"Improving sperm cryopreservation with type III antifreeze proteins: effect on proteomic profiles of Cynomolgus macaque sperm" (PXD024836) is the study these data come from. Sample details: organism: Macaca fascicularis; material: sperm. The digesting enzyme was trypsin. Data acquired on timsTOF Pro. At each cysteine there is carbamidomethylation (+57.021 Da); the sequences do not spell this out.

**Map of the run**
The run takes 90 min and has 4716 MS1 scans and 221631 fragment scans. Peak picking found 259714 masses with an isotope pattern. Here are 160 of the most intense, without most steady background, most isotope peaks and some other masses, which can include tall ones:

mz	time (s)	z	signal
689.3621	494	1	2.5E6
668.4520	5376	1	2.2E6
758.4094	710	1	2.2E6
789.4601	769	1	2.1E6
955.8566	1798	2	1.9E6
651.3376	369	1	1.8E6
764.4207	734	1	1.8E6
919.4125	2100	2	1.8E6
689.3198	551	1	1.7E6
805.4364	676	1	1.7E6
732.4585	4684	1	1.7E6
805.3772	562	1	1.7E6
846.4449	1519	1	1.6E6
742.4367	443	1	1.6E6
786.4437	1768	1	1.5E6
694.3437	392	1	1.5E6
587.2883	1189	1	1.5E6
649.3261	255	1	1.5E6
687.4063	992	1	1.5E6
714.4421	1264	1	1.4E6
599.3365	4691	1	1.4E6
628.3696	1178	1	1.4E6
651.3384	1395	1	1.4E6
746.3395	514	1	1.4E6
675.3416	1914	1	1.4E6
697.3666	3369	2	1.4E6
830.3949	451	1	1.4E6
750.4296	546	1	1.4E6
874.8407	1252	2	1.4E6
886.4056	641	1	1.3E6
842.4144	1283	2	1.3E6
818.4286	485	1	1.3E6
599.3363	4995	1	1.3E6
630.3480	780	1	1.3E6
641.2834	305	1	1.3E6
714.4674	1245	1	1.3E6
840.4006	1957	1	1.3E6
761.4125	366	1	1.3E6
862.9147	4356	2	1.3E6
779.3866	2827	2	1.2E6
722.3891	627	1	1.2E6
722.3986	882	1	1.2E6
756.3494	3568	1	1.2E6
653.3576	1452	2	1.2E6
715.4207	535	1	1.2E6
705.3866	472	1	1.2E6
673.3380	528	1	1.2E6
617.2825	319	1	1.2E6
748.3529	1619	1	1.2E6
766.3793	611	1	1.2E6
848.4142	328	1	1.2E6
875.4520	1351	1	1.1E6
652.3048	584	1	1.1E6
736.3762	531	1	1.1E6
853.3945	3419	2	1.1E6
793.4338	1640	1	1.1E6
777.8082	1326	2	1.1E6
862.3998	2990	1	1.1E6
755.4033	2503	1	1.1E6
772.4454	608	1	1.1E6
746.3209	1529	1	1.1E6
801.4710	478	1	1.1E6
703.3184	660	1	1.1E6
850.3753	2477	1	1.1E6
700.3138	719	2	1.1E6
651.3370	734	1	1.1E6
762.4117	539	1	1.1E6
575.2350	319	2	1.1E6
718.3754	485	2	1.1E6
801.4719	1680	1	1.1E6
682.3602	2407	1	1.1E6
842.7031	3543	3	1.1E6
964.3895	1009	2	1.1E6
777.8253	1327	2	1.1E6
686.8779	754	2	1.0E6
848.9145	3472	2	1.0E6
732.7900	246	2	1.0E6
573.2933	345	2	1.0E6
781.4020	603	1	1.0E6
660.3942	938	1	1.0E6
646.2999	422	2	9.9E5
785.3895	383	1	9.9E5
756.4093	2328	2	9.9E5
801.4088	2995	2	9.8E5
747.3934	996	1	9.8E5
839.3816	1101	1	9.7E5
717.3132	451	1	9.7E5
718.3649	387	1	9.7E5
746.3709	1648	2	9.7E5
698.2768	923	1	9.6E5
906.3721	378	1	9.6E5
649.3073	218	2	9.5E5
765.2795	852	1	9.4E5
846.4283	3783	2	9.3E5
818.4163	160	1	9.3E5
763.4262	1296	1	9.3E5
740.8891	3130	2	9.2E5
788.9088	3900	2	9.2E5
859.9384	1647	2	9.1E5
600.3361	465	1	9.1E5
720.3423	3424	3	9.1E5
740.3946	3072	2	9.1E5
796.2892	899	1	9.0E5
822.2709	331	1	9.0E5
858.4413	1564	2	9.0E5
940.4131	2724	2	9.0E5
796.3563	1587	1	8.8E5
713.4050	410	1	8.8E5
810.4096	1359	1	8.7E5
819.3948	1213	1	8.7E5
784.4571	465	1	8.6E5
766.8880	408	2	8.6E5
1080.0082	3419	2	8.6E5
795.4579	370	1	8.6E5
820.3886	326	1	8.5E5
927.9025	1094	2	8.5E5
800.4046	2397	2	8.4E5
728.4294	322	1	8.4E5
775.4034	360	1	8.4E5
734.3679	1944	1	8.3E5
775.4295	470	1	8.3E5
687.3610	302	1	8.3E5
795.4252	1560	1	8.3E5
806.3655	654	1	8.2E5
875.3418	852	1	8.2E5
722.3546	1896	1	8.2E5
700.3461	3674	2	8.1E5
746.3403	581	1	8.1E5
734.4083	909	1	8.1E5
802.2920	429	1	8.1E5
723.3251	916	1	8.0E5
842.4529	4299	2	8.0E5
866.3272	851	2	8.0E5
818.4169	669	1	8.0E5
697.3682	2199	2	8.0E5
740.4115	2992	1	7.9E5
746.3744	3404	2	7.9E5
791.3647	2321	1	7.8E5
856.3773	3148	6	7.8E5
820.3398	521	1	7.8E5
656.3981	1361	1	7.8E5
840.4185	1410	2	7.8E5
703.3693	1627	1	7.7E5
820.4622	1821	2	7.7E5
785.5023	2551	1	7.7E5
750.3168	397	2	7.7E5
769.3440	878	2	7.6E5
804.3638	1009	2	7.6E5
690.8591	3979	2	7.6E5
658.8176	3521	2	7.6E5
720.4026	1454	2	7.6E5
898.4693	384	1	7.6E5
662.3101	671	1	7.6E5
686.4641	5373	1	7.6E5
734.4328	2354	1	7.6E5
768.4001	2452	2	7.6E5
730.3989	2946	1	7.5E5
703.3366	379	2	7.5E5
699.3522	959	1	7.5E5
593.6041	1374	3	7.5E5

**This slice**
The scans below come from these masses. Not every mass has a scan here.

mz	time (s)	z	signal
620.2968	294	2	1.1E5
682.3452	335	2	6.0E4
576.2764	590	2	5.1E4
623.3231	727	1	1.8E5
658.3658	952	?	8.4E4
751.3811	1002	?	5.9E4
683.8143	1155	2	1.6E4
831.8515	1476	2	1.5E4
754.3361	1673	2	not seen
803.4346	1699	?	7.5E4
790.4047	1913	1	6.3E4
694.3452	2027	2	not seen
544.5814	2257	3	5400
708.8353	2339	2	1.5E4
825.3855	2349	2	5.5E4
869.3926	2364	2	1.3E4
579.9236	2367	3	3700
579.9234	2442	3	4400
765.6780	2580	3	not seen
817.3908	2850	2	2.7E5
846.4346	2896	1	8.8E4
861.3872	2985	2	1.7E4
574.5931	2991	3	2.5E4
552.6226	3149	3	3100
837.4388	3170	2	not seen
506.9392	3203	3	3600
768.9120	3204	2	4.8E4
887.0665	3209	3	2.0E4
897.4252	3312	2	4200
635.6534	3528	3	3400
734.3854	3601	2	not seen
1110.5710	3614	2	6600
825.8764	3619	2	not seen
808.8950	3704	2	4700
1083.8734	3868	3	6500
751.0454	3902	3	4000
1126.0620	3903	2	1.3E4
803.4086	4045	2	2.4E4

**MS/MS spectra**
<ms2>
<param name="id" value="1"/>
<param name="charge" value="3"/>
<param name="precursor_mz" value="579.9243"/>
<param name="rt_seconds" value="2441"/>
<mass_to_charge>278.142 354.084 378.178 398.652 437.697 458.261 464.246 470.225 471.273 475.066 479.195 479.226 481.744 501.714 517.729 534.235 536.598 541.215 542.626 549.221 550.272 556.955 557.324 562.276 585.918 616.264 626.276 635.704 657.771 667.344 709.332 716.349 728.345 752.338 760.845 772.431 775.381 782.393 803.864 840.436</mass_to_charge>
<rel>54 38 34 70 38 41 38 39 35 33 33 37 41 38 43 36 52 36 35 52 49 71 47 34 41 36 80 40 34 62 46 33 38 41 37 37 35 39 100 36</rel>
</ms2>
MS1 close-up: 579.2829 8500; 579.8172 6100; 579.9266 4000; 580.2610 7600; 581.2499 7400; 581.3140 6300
Likeliest peptide: MSGQM[Oxidation]VEHLMNSVMK - 0.35 / another sequence or form - 0.65
Annotated peaks:
464.246,y4
709.332,y6
803.864,y14++

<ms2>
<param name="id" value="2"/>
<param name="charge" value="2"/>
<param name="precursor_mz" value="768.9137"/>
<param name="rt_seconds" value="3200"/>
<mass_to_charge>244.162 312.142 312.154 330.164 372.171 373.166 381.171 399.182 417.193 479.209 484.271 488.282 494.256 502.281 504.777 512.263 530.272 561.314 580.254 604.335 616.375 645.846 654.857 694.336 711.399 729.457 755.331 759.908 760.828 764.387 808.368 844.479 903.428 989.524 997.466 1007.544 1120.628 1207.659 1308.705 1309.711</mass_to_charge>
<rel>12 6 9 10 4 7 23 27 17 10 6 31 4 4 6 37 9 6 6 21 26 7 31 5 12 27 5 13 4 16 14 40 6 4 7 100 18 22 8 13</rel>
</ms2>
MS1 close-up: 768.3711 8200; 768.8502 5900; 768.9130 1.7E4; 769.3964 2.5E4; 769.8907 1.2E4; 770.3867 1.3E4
Likeliest peptide: DLTSIYDIKPFPK - 0.99
Annotated peaks:
244.162,y2
488.282,y4
616.375,y5
729.457,y6
844.479,y7
1007.544,y8
1120.628,y9
1207.659,y10
604.335,y10++
1308.705,y11
654.857,y11++
711.399,y12++
330.164,b3
417.193,b4
530.272,b5
808.368,b7
645.846,y11-H2O++
312.154,b3-H2O
399.182,b4-H2O
512.263,b5-H2O
903.428,b8-H2O
502.281,a5
759.908,parent-H2O++
479.209,internal SIYD
1309.711,y11 13C

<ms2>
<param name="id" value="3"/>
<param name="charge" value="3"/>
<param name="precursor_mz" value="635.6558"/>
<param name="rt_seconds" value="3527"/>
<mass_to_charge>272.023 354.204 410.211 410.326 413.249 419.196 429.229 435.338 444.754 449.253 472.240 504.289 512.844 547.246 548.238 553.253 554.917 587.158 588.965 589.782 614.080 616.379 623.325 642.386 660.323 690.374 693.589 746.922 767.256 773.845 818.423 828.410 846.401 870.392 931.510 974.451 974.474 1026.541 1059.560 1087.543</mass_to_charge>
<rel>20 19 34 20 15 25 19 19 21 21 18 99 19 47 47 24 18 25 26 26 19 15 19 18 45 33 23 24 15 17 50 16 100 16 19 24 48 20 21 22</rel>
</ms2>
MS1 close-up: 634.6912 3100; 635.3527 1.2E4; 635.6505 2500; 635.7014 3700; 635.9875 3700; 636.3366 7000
Likeliest peptide: HLGPVWQLQWIEQDR - 0.99
Annotated peaks:
547.246,y4
660.323,y5
846.401,y6
974.474,y7
1087.543,y8
504.289,b5
690.374,b6
818.423,b7
931.510,b8
1059.560,b9
623.325,b10++
828.410,y6-H2O

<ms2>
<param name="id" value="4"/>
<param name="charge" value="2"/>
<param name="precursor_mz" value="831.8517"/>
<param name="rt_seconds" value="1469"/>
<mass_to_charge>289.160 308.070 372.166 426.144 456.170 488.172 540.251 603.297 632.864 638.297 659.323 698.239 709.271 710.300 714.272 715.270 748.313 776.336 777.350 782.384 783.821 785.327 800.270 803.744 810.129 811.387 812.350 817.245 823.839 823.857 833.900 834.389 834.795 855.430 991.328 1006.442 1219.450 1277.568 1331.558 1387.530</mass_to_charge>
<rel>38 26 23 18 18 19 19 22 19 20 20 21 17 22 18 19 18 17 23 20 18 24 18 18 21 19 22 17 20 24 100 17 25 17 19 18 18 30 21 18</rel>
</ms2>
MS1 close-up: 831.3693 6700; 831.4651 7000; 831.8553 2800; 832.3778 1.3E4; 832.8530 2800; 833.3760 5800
Likeliest peptide: PAYHAENYSPEDNR - 0.60 / another sequence or form - 0.40
Annotated peaks:
289.160,y2
1331.558,y11
540.251,b5

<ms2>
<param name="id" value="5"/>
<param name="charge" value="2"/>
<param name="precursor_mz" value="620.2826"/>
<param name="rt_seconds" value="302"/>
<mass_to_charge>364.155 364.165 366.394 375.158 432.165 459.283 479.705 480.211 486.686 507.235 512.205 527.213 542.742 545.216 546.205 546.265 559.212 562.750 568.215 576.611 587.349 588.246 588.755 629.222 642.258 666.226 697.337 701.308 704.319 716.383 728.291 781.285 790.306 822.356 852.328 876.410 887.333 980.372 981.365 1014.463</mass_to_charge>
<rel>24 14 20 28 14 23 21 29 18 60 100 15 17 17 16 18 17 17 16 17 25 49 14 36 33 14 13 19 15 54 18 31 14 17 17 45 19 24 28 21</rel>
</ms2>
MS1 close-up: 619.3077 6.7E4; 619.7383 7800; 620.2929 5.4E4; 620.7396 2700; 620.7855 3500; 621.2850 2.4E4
Likeliest peptide: PEHCEGAAAGLK - 0.99
Annotated peaks:
459.283,y5
587.349,y7
716.383,y8
876.410,y9
507.235,y10++
364.165,b3
781.285,b7
852.328,b8
980.372,b10
562.750,y11-H2O++

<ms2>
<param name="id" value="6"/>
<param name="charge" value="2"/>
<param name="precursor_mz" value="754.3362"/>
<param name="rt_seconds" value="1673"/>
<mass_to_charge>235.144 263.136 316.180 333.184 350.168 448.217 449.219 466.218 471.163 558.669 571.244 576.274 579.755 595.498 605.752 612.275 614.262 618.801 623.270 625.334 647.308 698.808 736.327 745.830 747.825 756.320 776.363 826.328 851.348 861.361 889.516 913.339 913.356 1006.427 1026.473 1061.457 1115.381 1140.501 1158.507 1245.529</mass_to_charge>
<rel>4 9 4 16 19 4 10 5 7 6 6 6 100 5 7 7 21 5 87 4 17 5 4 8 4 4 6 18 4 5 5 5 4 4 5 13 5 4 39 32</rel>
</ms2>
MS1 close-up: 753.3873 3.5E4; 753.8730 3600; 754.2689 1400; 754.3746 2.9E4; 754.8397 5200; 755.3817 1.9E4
Likeliest peptide: VYSPGDNQAQDWK - 0.99
Annotated peaks:
333.184,y2
448.217,y3
576.274,y4
647.308,y5
1061.457,y9
1158.507,y10
579.755,y10++
1245.529,y11
623.270,y11++
263.136,b2
350.168,b3
861.361,b8
1140.501,y10-H2O
571.244,y10-NH3++
614.262,y11-H2O++
235.144,a2
745.830,parent-NH3++

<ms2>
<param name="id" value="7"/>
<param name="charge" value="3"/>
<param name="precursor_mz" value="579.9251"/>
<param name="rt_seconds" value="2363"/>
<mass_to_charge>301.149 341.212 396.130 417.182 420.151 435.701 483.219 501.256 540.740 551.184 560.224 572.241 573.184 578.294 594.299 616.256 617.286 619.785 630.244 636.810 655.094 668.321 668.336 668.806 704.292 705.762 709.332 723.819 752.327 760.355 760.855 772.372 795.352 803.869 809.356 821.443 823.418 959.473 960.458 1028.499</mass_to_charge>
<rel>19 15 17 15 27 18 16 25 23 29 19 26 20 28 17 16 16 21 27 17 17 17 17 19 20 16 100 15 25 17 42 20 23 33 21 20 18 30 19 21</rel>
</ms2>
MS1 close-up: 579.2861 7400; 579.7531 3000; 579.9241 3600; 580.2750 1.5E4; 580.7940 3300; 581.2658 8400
Likeliest peptide: MSGQM[Oxidation]VEHLMNSVMK - 0.85 / another sequence or form - 0.15
Annotated peaks:
578.294,y5
709.332,y6
959.473,y8
594.299,y10++
760.355,y13++
803.869,y14++
551.184,b5
795.352,y14-NH3++
572.241,b10-NH3++
301.149,internal NSV
420.151,internal SGQM[Oxidation]

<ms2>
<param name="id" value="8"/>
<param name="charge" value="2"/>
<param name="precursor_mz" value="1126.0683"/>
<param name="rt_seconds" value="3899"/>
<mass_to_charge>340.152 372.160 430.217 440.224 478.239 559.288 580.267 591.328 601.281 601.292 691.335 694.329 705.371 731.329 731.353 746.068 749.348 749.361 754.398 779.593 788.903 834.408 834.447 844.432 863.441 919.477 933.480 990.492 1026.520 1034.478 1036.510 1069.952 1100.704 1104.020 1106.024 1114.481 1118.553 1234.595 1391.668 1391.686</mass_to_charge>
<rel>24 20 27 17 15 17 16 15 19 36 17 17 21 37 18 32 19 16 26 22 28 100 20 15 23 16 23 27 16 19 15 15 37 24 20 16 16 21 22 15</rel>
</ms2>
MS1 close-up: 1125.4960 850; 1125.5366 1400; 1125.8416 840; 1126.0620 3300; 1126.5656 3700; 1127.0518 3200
Likeliest peptide: LSAASGNFLGDTALVENLETTK - 0.90
Annotated peaks:
591.328,y5
705.371,y6
834.408,y7
933.480,y8
990.492,y19++
601.292,b7
731.329,b8-NH3

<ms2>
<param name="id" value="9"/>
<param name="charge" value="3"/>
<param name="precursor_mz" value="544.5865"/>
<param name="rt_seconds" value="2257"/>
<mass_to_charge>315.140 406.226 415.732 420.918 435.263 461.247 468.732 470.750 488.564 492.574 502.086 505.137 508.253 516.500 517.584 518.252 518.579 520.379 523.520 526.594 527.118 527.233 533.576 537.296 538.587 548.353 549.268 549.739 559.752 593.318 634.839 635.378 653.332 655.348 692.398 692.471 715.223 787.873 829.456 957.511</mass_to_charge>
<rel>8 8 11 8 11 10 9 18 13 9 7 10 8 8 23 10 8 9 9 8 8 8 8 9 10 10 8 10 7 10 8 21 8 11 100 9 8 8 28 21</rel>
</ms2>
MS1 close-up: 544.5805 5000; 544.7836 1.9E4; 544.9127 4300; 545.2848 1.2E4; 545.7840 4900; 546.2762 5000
Likeliest peptide: GE[Dehydrated]MM[Oxidation]DLQHGSLFLR - 0.40 / GE[Dehydrated]M[Oxidation]MDLQHGSLFLR - 0.35 / GEM[Oxidation]MD[Dehydrated]LQHGSLFLR - 0.10
Annotated peaks for the first candidate:
435.263,y3
548.353,y4
635.378,y5
692.398,y6
829.456,y7
957.511,y8
593.318,y10++
787.873,y13++
406.226,y7-H2O++
470.750,y8-NH3++
538.587,parent-H2O+++
505.137,internal E[Dehydrated]MM[Oxidation]D

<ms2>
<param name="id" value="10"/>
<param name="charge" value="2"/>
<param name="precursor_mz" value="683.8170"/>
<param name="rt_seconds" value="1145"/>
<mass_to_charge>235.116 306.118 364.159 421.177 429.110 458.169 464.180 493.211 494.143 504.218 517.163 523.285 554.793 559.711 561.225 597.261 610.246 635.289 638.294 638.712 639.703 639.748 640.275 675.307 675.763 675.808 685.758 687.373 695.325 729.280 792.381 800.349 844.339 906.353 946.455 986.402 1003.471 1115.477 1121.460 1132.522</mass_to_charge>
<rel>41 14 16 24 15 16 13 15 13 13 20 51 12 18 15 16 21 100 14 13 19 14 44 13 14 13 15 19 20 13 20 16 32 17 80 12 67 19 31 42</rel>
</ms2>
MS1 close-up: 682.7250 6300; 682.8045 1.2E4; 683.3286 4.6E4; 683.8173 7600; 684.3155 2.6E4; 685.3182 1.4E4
Likeliest peptide: PHEGPGPGDYNVK - 0.99
Annotated peaks:
523.285,y4
695.325,y6
792.381,y7
946.455,y9
1003.471,y10
1132.522,y11
635.289,y12++
235.116,b2
364.159,b3
421.177,b4
844.339,b9
504.218,b10++
1121.460,b11
561.225,b11++
1115.477,y11-NH3
675.307,parent-NH3++
675.808,parent-NH3++ 13C

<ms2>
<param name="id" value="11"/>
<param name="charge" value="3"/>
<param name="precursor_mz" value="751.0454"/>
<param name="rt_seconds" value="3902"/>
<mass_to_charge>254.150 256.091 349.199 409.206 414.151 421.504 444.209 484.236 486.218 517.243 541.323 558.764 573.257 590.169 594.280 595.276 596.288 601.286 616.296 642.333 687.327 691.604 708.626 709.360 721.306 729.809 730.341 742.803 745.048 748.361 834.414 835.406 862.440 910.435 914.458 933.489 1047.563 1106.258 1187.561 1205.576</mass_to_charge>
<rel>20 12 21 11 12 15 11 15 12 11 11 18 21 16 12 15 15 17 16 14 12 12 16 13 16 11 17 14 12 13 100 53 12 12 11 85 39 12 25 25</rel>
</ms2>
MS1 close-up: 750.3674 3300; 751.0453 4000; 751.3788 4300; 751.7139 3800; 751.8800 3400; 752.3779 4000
The same neutral mass as scan 8, at another charge and at about the same time. The peaks in common include scan 8's b7, y7 and y8.
Likeliest peptide: LSAASGNFLGDTALVENLETTK - 0.60 / another sequence or form - 0.40
Annotated peaks:
834.414,y7
933.489,y8
601.286,b7
748.361,b8
1205.576,b13
409.206,y7-NH3++
254.150,b3-H2O
730.341,b8-H2O
1187.561,b13-H2O
745.048,parent-H2O+++
486.218,internal ENLE

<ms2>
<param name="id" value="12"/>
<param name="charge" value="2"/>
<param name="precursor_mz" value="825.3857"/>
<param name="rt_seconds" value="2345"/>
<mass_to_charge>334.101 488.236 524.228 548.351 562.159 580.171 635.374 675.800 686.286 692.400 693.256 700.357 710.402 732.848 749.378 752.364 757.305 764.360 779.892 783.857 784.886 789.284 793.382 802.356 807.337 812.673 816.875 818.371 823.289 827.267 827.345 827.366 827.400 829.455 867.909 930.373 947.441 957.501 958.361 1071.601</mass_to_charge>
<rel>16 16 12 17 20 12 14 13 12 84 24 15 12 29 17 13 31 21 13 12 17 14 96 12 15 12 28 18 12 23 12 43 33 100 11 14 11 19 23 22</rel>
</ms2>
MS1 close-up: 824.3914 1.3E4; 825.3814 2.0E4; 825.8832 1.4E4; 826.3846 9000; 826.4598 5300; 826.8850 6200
Likeliest peptide: GEM[Oxidation]MDLQHGSLFLR - 0.65 / GEMM[Oxidation]DLQHGSLFLR - 0.20
Annotated peaks for the first candidate:
548.351,y4
635.374,y5
692.400,y6
829.455,y7
957.501,y8
334.101,b3
580.171,b5
693.256,b6
958.361,b8
562.159,b5-H2O
757.305,b7-CH4SO
930.373,a8
793.382,parent-CH4SO++
816.875,parent-NH3++

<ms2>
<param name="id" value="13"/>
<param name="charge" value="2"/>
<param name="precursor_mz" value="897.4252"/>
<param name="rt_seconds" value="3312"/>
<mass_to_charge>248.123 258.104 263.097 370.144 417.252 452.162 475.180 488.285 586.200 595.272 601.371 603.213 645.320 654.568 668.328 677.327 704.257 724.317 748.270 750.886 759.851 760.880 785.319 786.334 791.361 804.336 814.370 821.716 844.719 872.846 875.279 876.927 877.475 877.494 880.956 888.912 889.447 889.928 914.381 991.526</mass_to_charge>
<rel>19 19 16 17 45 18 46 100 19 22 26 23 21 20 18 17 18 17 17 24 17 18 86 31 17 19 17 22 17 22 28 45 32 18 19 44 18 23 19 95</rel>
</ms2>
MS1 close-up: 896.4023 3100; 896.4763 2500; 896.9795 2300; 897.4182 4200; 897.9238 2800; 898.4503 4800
Likeliest peptide: DTEQETVNEFLAK[Carbamyl]AR - 0.40 / another sequence or form - 0.60
Annotated peaks:
417.252,y3
488.285,y4
601.371,y5
877.494,y7
991.526,y8
603.213,b5
704.257,b6
586.200,b5-NH3
785.319,b7-H2O
888.912,parent-NH3++

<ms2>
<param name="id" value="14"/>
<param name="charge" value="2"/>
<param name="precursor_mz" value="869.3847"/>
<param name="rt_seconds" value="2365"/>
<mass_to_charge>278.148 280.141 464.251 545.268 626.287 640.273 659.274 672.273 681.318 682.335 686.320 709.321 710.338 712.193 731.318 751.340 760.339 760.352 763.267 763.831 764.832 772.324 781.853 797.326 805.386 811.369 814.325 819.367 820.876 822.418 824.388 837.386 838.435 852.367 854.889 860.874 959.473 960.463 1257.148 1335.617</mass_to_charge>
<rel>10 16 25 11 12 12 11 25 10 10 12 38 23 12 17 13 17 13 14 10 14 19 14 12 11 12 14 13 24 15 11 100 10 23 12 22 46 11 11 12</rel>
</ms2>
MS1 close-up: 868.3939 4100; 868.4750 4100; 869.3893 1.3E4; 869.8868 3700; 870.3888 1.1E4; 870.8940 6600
Likeliest peptide: MSGQM[Oxidation]VEHLMNSVMK - 0.50 / another sequence or form - 0.50
Annotated peaks:
278.148,y2
464.251,y4
822.418,y7
959.473,y8
760.352,y13++
805.386,y7-NH3
751.340,y13-H2O++
852.367,b8-CH4SO
672.273,b12-H2O++
837.386,parent-CH4SO++
860.874,parent-NH3++

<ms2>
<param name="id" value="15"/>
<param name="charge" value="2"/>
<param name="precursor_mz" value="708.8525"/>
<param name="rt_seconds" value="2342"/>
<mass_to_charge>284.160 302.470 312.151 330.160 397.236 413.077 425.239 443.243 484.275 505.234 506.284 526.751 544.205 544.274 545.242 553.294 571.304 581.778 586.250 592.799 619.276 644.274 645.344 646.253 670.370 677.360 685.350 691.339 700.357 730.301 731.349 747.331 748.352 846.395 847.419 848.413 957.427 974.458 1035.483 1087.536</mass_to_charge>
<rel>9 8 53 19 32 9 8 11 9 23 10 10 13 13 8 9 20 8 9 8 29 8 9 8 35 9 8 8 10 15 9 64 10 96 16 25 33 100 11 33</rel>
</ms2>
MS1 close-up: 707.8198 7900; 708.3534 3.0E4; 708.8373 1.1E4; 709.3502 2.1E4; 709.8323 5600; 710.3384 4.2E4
Likeliest peptide: ESLIQVQNWDGK - 0.99
Annotated peaks:
505.234,y4
619.276,y5
747.331,y6
846.395,y7
974.458,y8
1087.536,y9
544.274,y9++
330.160,b3
443.243,b4
571.304,b5
670.370,b6
730.301,y6-NH3
957.427,y8-NH3
312.151,b3-H2O
425.239,b4-H2O
553.294,b5-H2O
544.205,internal QNWD

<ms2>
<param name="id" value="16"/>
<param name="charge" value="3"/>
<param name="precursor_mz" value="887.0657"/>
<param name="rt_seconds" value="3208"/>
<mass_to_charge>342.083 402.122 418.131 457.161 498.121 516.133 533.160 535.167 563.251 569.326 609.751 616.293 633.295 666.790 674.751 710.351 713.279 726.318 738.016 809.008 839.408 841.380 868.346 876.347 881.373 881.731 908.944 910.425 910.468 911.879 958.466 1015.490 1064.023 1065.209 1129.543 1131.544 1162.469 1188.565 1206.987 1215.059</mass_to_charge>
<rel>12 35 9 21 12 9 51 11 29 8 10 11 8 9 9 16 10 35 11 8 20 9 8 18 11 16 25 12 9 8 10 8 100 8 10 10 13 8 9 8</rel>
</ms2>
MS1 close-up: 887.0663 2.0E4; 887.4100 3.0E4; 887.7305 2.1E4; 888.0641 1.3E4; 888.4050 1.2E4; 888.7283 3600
Likeliest peptide: DDGNMPDVPSHPQDPQGPSLEWLK - 0.60 / another sequence or form - 0.40
Annotated peaks:
1015.490,y18++
1064.023,y19++
1129.543,y20++
1215.059,y22++
402.122,b4
533.160,b5
516.133,b5-NH3
881.373,parent-NH3+++
633.295,internal PDVPSH

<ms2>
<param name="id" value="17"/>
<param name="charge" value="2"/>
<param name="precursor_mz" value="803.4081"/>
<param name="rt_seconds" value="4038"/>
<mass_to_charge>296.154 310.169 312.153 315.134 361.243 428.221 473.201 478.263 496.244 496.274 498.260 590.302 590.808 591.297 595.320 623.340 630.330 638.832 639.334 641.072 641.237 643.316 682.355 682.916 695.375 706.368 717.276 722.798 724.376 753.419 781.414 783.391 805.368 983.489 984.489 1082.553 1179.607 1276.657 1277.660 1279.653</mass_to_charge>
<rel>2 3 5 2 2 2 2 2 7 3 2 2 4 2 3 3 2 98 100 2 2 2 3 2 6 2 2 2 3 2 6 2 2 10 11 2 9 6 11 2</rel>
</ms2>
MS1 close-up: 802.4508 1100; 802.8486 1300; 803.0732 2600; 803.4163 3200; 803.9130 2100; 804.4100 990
Likeliest peptide: ESLPPVTTWVWYK - 0.99
Annotated peaks:
310.169,y2
496.244,y3
595.320,y4
983.489,y7
1082.553,y8
1179.607,y9
590.302,y9++
1276.657,y10
638.832,y10++
695.375,y11++
623.340,b6
724.376,b7
630.330,y10-NH3++
312.153,b3-H2O
706.368,b7-H2O
496.274,internal PPVTT
639.334,y10++ 13C
984.489,y7 13C

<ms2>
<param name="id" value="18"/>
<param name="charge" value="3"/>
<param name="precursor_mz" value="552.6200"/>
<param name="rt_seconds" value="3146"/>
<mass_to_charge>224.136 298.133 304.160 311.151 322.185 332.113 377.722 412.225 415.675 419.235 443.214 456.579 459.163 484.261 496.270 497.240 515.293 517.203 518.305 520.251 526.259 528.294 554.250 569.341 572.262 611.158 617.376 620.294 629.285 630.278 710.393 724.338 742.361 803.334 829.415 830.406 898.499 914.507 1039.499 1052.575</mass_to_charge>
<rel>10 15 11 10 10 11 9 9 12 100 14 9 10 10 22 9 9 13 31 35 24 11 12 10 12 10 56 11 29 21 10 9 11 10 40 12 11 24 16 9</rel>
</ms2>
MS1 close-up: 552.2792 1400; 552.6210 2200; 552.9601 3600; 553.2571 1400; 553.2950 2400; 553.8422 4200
Likeliest peptide: KAQDEGLLS[Dehydrated]DVVPFR - 0.45 / KAQDEGLLSD[Dehydrated]VVPFR - 0.45
Annotated peaks for the first candidate:
322.185,y2
419.235,y3
518.305,y4
617.376,y5
914.507,y8
443.214,b4
572.262,b5
629.285,b6
742.361,b7
1039.499,b10
520.251,b10++
554.250,b5-H2O

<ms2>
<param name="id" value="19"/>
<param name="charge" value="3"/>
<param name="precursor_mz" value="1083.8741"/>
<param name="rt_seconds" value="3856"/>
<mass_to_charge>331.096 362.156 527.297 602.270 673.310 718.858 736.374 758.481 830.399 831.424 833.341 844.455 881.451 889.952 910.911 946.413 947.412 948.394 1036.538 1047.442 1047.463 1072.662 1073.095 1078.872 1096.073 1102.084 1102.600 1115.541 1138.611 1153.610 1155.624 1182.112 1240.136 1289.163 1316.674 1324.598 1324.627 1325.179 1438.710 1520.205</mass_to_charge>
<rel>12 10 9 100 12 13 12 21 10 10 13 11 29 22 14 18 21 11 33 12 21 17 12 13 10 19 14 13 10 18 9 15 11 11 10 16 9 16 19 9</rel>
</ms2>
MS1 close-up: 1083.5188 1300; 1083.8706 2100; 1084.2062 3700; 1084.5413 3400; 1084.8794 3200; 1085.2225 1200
Likeliest peptide: LVYLLRPPVESYCSTPTLLTGDTAPEDNK - 0.90
Annotated peaks:
602.270,y5
673.310,y6
946.413,y9
1047.463,y10
736.374,y14++
830.399,y16++
1324.627,y24++
758.481,b6
889.952,b15++
1102.084,b19++
1289.163,b23++
881.451,b15-NH3++
1036.538,b18-H2O++
947.412,y9 13C

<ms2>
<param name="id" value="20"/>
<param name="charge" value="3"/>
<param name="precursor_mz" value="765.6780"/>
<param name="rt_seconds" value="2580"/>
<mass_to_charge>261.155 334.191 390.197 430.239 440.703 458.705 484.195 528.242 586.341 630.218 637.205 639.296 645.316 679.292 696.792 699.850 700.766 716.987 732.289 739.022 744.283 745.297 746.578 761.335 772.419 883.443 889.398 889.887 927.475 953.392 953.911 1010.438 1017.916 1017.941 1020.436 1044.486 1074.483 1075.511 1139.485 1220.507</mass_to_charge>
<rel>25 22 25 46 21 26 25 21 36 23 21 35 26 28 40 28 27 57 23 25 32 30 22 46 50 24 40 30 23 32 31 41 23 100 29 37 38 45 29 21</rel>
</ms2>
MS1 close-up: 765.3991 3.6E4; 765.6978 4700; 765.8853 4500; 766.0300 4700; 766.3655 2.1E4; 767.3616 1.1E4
Likeliest peptide: FLEEDKEEAEGDMWRPWK - 0.99
Annotated peaks:
430.239,y3
586.341,y4
772.419,y5
1075.511,y8
1017.941,y16++
1074.483,y17++
261.155,b2
390.197,b3
1020.436,b8
1220.507,b10
696.792,b12++

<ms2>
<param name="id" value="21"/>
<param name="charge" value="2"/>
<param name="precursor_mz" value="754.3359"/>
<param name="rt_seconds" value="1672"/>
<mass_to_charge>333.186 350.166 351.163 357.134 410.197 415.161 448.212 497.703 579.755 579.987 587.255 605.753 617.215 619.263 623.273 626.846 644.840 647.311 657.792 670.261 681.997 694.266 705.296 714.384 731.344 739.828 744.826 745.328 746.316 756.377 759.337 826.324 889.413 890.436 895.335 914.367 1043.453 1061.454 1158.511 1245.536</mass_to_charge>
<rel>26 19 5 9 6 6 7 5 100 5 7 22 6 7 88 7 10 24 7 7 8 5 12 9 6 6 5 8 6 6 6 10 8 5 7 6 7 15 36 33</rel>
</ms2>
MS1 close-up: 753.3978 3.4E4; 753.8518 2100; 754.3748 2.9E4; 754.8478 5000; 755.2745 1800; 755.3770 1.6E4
The same precursor as scan 6 and at about the same time. Recurring here: that scan's y2, y3, y5, y9, y10, y10++, y11 and y11++.
Likeliest peptide: VYSPGDNQAQDWK - 0.99
Annotated peaks:
333.186,y2
448.212,y3
647.311,y5
889.413,y7
1061.454,y9
1158.511,y10
579.755,y10++
1245.536,y11
623.273,y11++
350.166,b3
619.263,b6
1043.453,b10-NH3
745.328,parent-H2O++
357.134,internal SPGD

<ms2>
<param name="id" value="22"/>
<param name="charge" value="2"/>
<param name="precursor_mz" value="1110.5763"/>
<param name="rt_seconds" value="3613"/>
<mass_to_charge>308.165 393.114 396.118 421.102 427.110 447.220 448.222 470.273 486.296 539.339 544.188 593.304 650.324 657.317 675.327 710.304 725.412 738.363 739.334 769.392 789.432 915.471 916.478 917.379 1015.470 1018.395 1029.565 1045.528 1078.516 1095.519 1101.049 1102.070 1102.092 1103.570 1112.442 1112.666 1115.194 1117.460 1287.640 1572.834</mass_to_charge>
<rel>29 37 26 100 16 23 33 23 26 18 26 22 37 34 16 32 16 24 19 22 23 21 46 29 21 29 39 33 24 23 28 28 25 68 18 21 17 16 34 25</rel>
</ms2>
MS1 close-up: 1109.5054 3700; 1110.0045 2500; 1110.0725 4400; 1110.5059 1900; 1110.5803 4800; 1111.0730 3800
Likeliest peptide: GHLDNISNNLLIGAINIEN[Deamidated]GK - 0.20 / GHLDNISNNLLIGAIN[Deamidated]IENGK - 0.15 / another sequence or form - 0.65
Annotated peaks for the first candidate:
675.327,y6
916.478,y9
1029.565,y10
650.324,b6
1078.516,b10
657.317,y6-H2O
1102.070,parent-NH3++

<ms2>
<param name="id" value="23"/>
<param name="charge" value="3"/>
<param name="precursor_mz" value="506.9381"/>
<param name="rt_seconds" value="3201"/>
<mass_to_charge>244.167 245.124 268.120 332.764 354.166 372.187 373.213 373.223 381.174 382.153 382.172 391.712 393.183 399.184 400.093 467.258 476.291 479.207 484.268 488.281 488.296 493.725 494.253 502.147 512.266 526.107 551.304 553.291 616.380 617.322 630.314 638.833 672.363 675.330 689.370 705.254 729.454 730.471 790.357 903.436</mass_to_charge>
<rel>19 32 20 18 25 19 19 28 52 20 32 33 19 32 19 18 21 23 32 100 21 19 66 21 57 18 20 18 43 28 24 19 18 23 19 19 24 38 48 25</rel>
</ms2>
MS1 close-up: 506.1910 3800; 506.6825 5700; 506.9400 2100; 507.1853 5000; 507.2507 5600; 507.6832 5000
Likeliest peptide: DLT[Dehydrated]SIYDIKPFPK - 0.35 / DLTS[Dehydrated]IYDIKPFPK - 0.25 / D[Dehydrated]LTSIYDIKPFPK - 0.25 / another sequence or form - 0.15
Annotated peaks for the first candidate:
244.167,y2
488.281,y4
616.380,y5
729.454,y6
399.184,b4
512.266,b5
675.330,b6
790.357,b7
903.436,b8
373.223,y3-H2O
381.174,b4-H2O
494.253,b5-H2O
479.207,internal SIYD

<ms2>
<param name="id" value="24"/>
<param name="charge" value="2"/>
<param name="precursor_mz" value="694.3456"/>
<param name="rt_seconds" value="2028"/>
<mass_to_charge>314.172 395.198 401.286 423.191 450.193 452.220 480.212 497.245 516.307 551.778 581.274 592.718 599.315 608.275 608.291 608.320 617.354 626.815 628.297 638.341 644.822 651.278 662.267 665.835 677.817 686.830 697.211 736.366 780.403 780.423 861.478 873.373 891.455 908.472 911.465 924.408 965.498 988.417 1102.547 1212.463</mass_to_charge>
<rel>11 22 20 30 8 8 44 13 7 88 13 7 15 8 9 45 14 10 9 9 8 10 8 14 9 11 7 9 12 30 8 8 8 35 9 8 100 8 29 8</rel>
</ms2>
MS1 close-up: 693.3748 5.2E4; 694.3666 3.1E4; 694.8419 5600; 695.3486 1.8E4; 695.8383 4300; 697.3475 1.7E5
Likeliest peptide: GDIHGQYTDLLR - 0.99
Annotated peaks:
401.286,y3
516.307,y4
617.354,y5
780.423,y6
908.472,y7
965.498,y8
1102.547,y9
551.778,y9++
608.320,y10++
665.835,y11++
423.191,b4
480.212,b5
608.275,b6
891.455,y7-NH3
599.315,y10-H2O++
395.198,a4
452.220,a5
450.193,internal GQYT

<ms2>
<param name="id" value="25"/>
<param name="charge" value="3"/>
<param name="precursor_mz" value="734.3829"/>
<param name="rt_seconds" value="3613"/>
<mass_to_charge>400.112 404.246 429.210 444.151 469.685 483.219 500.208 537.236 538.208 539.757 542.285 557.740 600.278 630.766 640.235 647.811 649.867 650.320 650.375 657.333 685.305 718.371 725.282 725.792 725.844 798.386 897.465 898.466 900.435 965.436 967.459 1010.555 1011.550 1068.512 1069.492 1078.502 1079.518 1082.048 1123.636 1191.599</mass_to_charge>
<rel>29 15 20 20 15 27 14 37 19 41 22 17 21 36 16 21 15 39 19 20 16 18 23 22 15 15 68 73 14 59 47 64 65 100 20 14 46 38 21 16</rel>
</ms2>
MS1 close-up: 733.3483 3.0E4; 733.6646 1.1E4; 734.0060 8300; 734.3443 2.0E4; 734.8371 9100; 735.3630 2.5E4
Likeliest peptide: GHLDNISNNLLIGAINIE[Dehydrated]NGK - 0.35 / another sequence or form - 0.65
Annotated peaks:
429.210,y4
542.285,y5
897.465,y9
1010.555,y10
1123.636,y11
537.236,b5
650.320,b6
965.436,b9
483.219,b9++
1078.502,b10
539.757,b10++
1191.599,b11
898.466,y9 13C
1011.550,y10 13C

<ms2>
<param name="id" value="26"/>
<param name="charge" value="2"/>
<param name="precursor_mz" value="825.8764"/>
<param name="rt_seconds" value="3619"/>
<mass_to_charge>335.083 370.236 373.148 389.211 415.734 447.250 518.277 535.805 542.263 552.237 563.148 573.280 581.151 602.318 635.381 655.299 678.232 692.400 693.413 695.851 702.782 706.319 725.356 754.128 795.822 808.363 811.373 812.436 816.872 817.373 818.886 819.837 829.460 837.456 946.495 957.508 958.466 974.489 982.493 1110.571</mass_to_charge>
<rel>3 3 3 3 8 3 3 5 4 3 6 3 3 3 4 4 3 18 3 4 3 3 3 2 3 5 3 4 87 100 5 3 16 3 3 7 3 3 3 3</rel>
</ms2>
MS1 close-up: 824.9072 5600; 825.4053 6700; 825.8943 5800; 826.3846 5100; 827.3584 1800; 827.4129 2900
Likeliest peptide: unknown

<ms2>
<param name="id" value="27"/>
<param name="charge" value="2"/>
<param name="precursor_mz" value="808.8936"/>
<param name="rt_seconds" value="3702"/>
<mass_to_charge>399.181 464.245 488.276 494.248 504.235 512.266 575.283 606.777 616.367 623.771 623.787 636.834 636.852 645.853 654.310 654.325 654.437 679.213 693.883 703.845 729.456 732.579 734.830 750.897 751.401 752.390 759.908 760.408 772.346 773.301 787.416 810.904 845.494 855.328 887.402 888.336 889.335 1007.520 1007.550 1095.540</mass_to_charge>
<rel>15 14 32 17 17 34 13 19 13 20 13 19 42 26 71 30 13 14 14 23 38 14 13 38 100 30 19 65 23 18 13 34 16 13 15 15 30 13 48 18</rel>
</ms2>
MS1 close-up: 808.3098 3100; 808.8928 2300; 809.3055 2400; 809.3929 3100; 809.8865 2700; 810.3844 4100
Against scan 2, this peptide measures about 79.96 Da heavier. Shared peaks include scan 2's y4, y5, y6 and y8. Shifted by that mass: scan 2's b7 to 888.336.
Likeliest peptide: DLTS[Phospho]IYDIKPFPK - 0.70 / DLT[Phospho]SIYDIKPFPK - 0.25
Annotated peaks for the first candidate:
488.276,y4
616.367,y5
729.456,y6
1007.550,y8
751.401,y12++
773.301,b6
888.336,b7
645.853,y11-H3PO4++
399.181,b4-H3PO4
512.266,b5-H3PO4
759.908,parent-H3PO4++

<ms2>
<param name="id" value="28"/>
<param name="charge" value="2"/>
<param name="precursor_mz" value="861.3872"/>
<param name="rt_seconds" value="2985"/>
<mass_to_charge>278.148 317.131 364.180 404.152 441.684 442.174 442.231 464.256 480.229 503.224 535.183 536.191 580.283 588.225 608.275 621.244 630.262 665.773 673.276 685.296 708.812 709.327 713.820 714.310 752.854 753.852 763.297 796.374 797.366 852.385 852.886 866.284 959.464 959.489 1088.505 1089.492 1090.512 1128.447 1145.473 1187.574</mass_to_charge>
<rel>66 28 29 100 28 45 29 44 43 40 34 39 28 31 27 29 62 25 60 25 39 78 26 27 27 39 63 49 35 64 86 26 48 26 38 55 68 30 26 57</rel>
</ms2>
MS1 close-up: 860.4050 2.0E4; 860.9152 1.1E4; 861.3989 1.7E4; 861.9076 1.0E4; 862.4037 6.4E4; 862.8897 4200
Compared with scan 7, this peptide measures about 15.99 Da lighter. The peaks in common include scan 7's y6 and y8. Moved by the same mass: scan 7's b5 to 535.183.
Likeliest peptide: MSGQMVEHLMNSVMK - 0.99
Annotated peaks:
278.148,y2
709.327,y6
959.464,y8
480.229,y8++
1088.505,y9
1187.574,y10
404.152,b4
535.183,b5
763.297,b7
673.276,b12++
442.174,b8-NH3++
621.244,b11-NH3++
852.385,parent-H2O++
852.886,parent-H2O++ 13C

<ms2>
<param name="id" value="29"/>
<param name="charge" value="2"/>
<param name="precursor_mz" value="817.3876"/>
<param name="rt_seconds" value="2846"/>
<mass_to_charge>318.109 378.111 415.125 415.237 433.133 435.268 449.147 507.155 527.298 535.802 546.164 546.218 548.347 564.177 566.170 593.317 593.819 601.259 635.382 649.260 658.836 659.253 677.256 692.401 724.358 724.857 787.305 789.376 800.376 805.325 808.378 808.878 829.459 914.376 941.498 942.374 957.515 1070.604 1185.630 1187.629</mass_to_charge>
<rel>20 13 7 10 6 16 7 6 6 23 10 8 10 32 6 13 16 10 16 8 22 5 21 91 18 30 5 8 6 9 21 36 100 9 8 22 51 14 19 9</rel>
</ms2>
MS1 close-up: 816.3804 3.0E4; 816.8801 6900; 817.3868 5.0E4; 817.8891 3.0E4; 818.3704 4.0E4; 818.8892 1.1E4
Likeliest peptide: GEMMDLQHGSLFLR - 0.99
Annotated peaks:
435.268,y3
548.347,y4
635.382,y5
692.401,y6
829.459,y7
415.237,y7++
957.515,y8
1070.604,y9
535.802,y9++
1185.630,y10
593.317,y10++
658.836,y11++
724.358,y12++
318.109,b3
449.147,b4
564.177,b5
677.256,b6
805.325,b7
942.374,b8
527.298,y9-NH3++
546.164,b5-H2O
659.253,b6-H2O
787.305,b7-H2O
649.260,a6
914.376,a8
808.378,parent-H2O++
808.878,parent-NH3++
378.111,internal MMD
507.155,internal EMMD
593.819,y10++ 13C
724.857,y12++ 13C

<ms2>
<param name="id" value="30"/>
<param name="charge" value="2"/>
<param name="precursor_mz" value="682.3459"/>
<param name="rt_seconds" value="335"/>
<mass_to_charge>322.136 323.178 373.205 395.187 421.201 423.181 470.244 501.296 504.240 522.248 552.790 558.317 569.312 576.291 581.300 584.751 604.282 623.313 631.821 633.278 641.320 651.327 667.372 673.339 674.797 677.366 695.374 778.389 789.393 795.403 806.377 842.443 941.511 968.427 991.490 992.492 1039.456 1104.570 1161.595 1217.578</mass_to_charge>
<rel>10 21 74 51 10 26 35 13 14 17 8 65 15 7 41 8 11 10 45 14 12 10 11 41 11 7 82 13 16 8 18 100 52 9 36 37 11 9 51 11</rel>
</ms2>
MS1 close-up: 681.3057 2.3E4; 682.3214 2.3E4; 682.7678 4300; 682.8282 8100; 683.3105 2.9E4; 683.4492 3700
Likeliest peptide: TTGYVFHGKPEK - 0.99
Annotated peaks:
373.205,y3
501.296,y4
558.317,y5
695.374,y6
842.443,y7
941.511,y8
1104.570,y9
552.790,y9++
1161.595,y10
581.300,y10++
631.821,y11++
423.181,b4
522.248,b5
806.377,b7
991.490,b9
1217.578,b11
677.366,y6-H2O
623.313,y11-NH3++
504.240,b5-H2O
395.187,a4
673.339,parent-H2O++
322.136,internal TGY
323.178,internal HGK
421.201,internal TGYV
470.244,internal FHGK
992.492,b9 13C

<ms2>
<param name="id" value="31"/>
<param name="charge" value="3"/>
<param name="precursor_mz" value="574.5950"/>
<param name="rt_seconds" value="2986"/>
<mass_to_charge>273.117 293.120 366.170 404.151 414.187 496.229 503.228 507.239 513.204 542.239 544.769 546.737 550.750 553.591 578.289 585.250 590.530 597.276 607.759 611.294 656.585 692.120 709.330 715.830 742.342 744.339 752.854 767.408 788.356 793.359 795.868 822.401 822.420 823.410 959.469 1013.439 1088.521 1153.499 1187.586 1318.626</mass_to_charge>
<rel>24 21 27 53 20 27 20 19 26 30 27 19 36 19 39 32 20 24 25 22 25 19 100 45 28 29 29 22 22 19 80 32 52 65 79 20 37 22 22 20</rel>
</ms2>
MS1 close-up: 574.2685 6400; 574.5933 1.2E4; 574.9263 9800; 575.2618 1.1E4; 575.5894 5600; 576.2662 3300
Same neutral mass as scan 28, in a different charge state and at about the same time. Recurring here: scan 28's y6, y8, y9 and y10.
Likeliest peptide: MSGQMVEHLMNSVMK - 0.99
Annotated peaks:
578.289,y5
709.330,y6
822.420,y7
959.469,y8
1088.521,y9
544.769,y9++
1187.586,y10
1318.626,y11
795.868,y14++
1013.439,b9
507.239,b9++
788.356,b14++
273.117,internal SGQ
496.229,internal HLMN

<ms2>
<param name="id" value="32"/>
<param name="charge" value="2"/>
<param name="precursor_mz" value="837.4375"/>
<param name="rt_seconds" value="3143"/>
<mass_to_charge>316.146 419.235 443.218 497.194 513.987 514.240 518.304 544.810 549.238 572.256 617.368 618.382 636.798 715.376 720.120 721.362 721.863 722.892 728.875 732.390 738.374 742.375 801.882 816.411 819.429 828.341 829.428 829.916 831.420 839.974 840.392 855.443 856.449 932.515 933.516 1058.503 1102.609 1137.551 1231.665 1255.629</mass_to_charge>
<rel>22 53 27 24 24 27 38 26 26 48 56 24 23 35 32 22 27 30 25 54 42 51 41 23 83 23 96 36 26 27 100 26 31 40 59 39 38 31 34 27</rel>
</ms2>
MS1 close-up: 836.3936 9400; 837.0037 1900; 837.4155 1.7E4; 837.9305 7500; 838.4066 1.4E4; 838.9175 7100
Likeliest peptide: KAQDEGLLSDVVPFR - 0.99
Annotated peaks:
419.235,y3
518.304,y4
617.368,y5
732.390,y6
819.429,y7
932.515,y8
1102.609,y10
1231.665,y11
443.218,b4
572.256,b5
742.375,b7
855.443,b8
1255.629,b12
715.376,y6-NH3
728.875,y13-H2O++
316.146,internal LSD

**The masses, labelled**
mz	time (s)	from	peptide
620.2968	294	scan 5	PEHCEGAAAGLK
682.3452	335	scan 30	TTGYVFHGKPEK
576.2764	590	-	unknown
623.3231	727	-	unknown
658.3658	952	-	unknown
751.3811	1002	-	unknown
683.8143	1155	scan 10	PHEGPGPGDYNVK
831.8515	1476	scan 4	PAYHAENYSPEDNR (uncertain)
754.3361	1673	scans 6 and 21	VYSPGDNQAQDWK
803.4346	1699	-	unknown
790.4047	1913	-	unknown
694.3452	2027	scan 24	GDIHGQYTDLLR
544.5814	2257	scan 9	GE[Dehydrated]MM[Oxidation]DLQHGSLFLR (site uncertain)
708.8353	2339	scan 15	ESLIQVQNWDGK
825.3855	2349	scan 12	GEM[Oxidation]MDLQHGSLFLR (site uncertain)
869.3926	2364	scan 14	MSGQM[Oxidation]VEHLMNSVMK (only a guess)
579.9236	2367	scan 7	MSGQM[Oxidation]VEHLMNSVMK
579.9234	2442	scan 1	MSGQM[Oxidation]VEHLMNSVMK (only a guess)
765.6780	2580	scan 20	FLEEDKEEAEGDMWRPWK
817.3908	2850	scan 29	GEMMDLQHGSLFLR
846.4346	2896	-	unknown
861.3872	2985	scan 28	MSGQMVEHLMNSVMK
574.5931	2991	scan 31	MSGQMVEHLMNSVMK
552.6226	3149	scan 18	KAQDEGLLS[Dehydrated]DVVPFR (site uncertain)
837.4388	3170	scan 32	KAQDEGLLSDVVPFR
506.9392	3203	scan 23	DLT[Dehydrated]SIYDIKPFPK (site uncertain)
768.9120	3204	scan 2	DLTSIYDIKPFPK
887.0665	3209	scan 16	DDGNMPDVPSHPQDPQGPSLEWLK (uncertain)
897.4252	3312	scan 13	DTEQETVNEFLAK[Carbamyl]AR (only a guess)
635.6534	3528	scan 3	HLGPVWQLQWIEQDR
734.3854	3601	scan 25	GHLDNISNNLLIGAINIE[Dehydrated]NGK (only a guess)
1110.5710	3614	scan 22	GHLDNISNNLLIGAINIEN[Deamidated]GK (only a guess)
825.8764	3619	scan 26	unknown
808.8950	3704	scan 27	DLTS[Phospho]IYDIKPFPK (site uncertain)
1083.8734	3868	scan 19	LVYLLRPPVESYCSTPTLLTGDTAPEDNK
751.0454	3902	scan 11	LSAASGNFLGDTALVENLETTK (uncertain)
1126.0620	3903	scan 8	LSAASGNFLGDTALVENLETTK
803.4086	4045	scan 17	ESLPPVTTWVWYK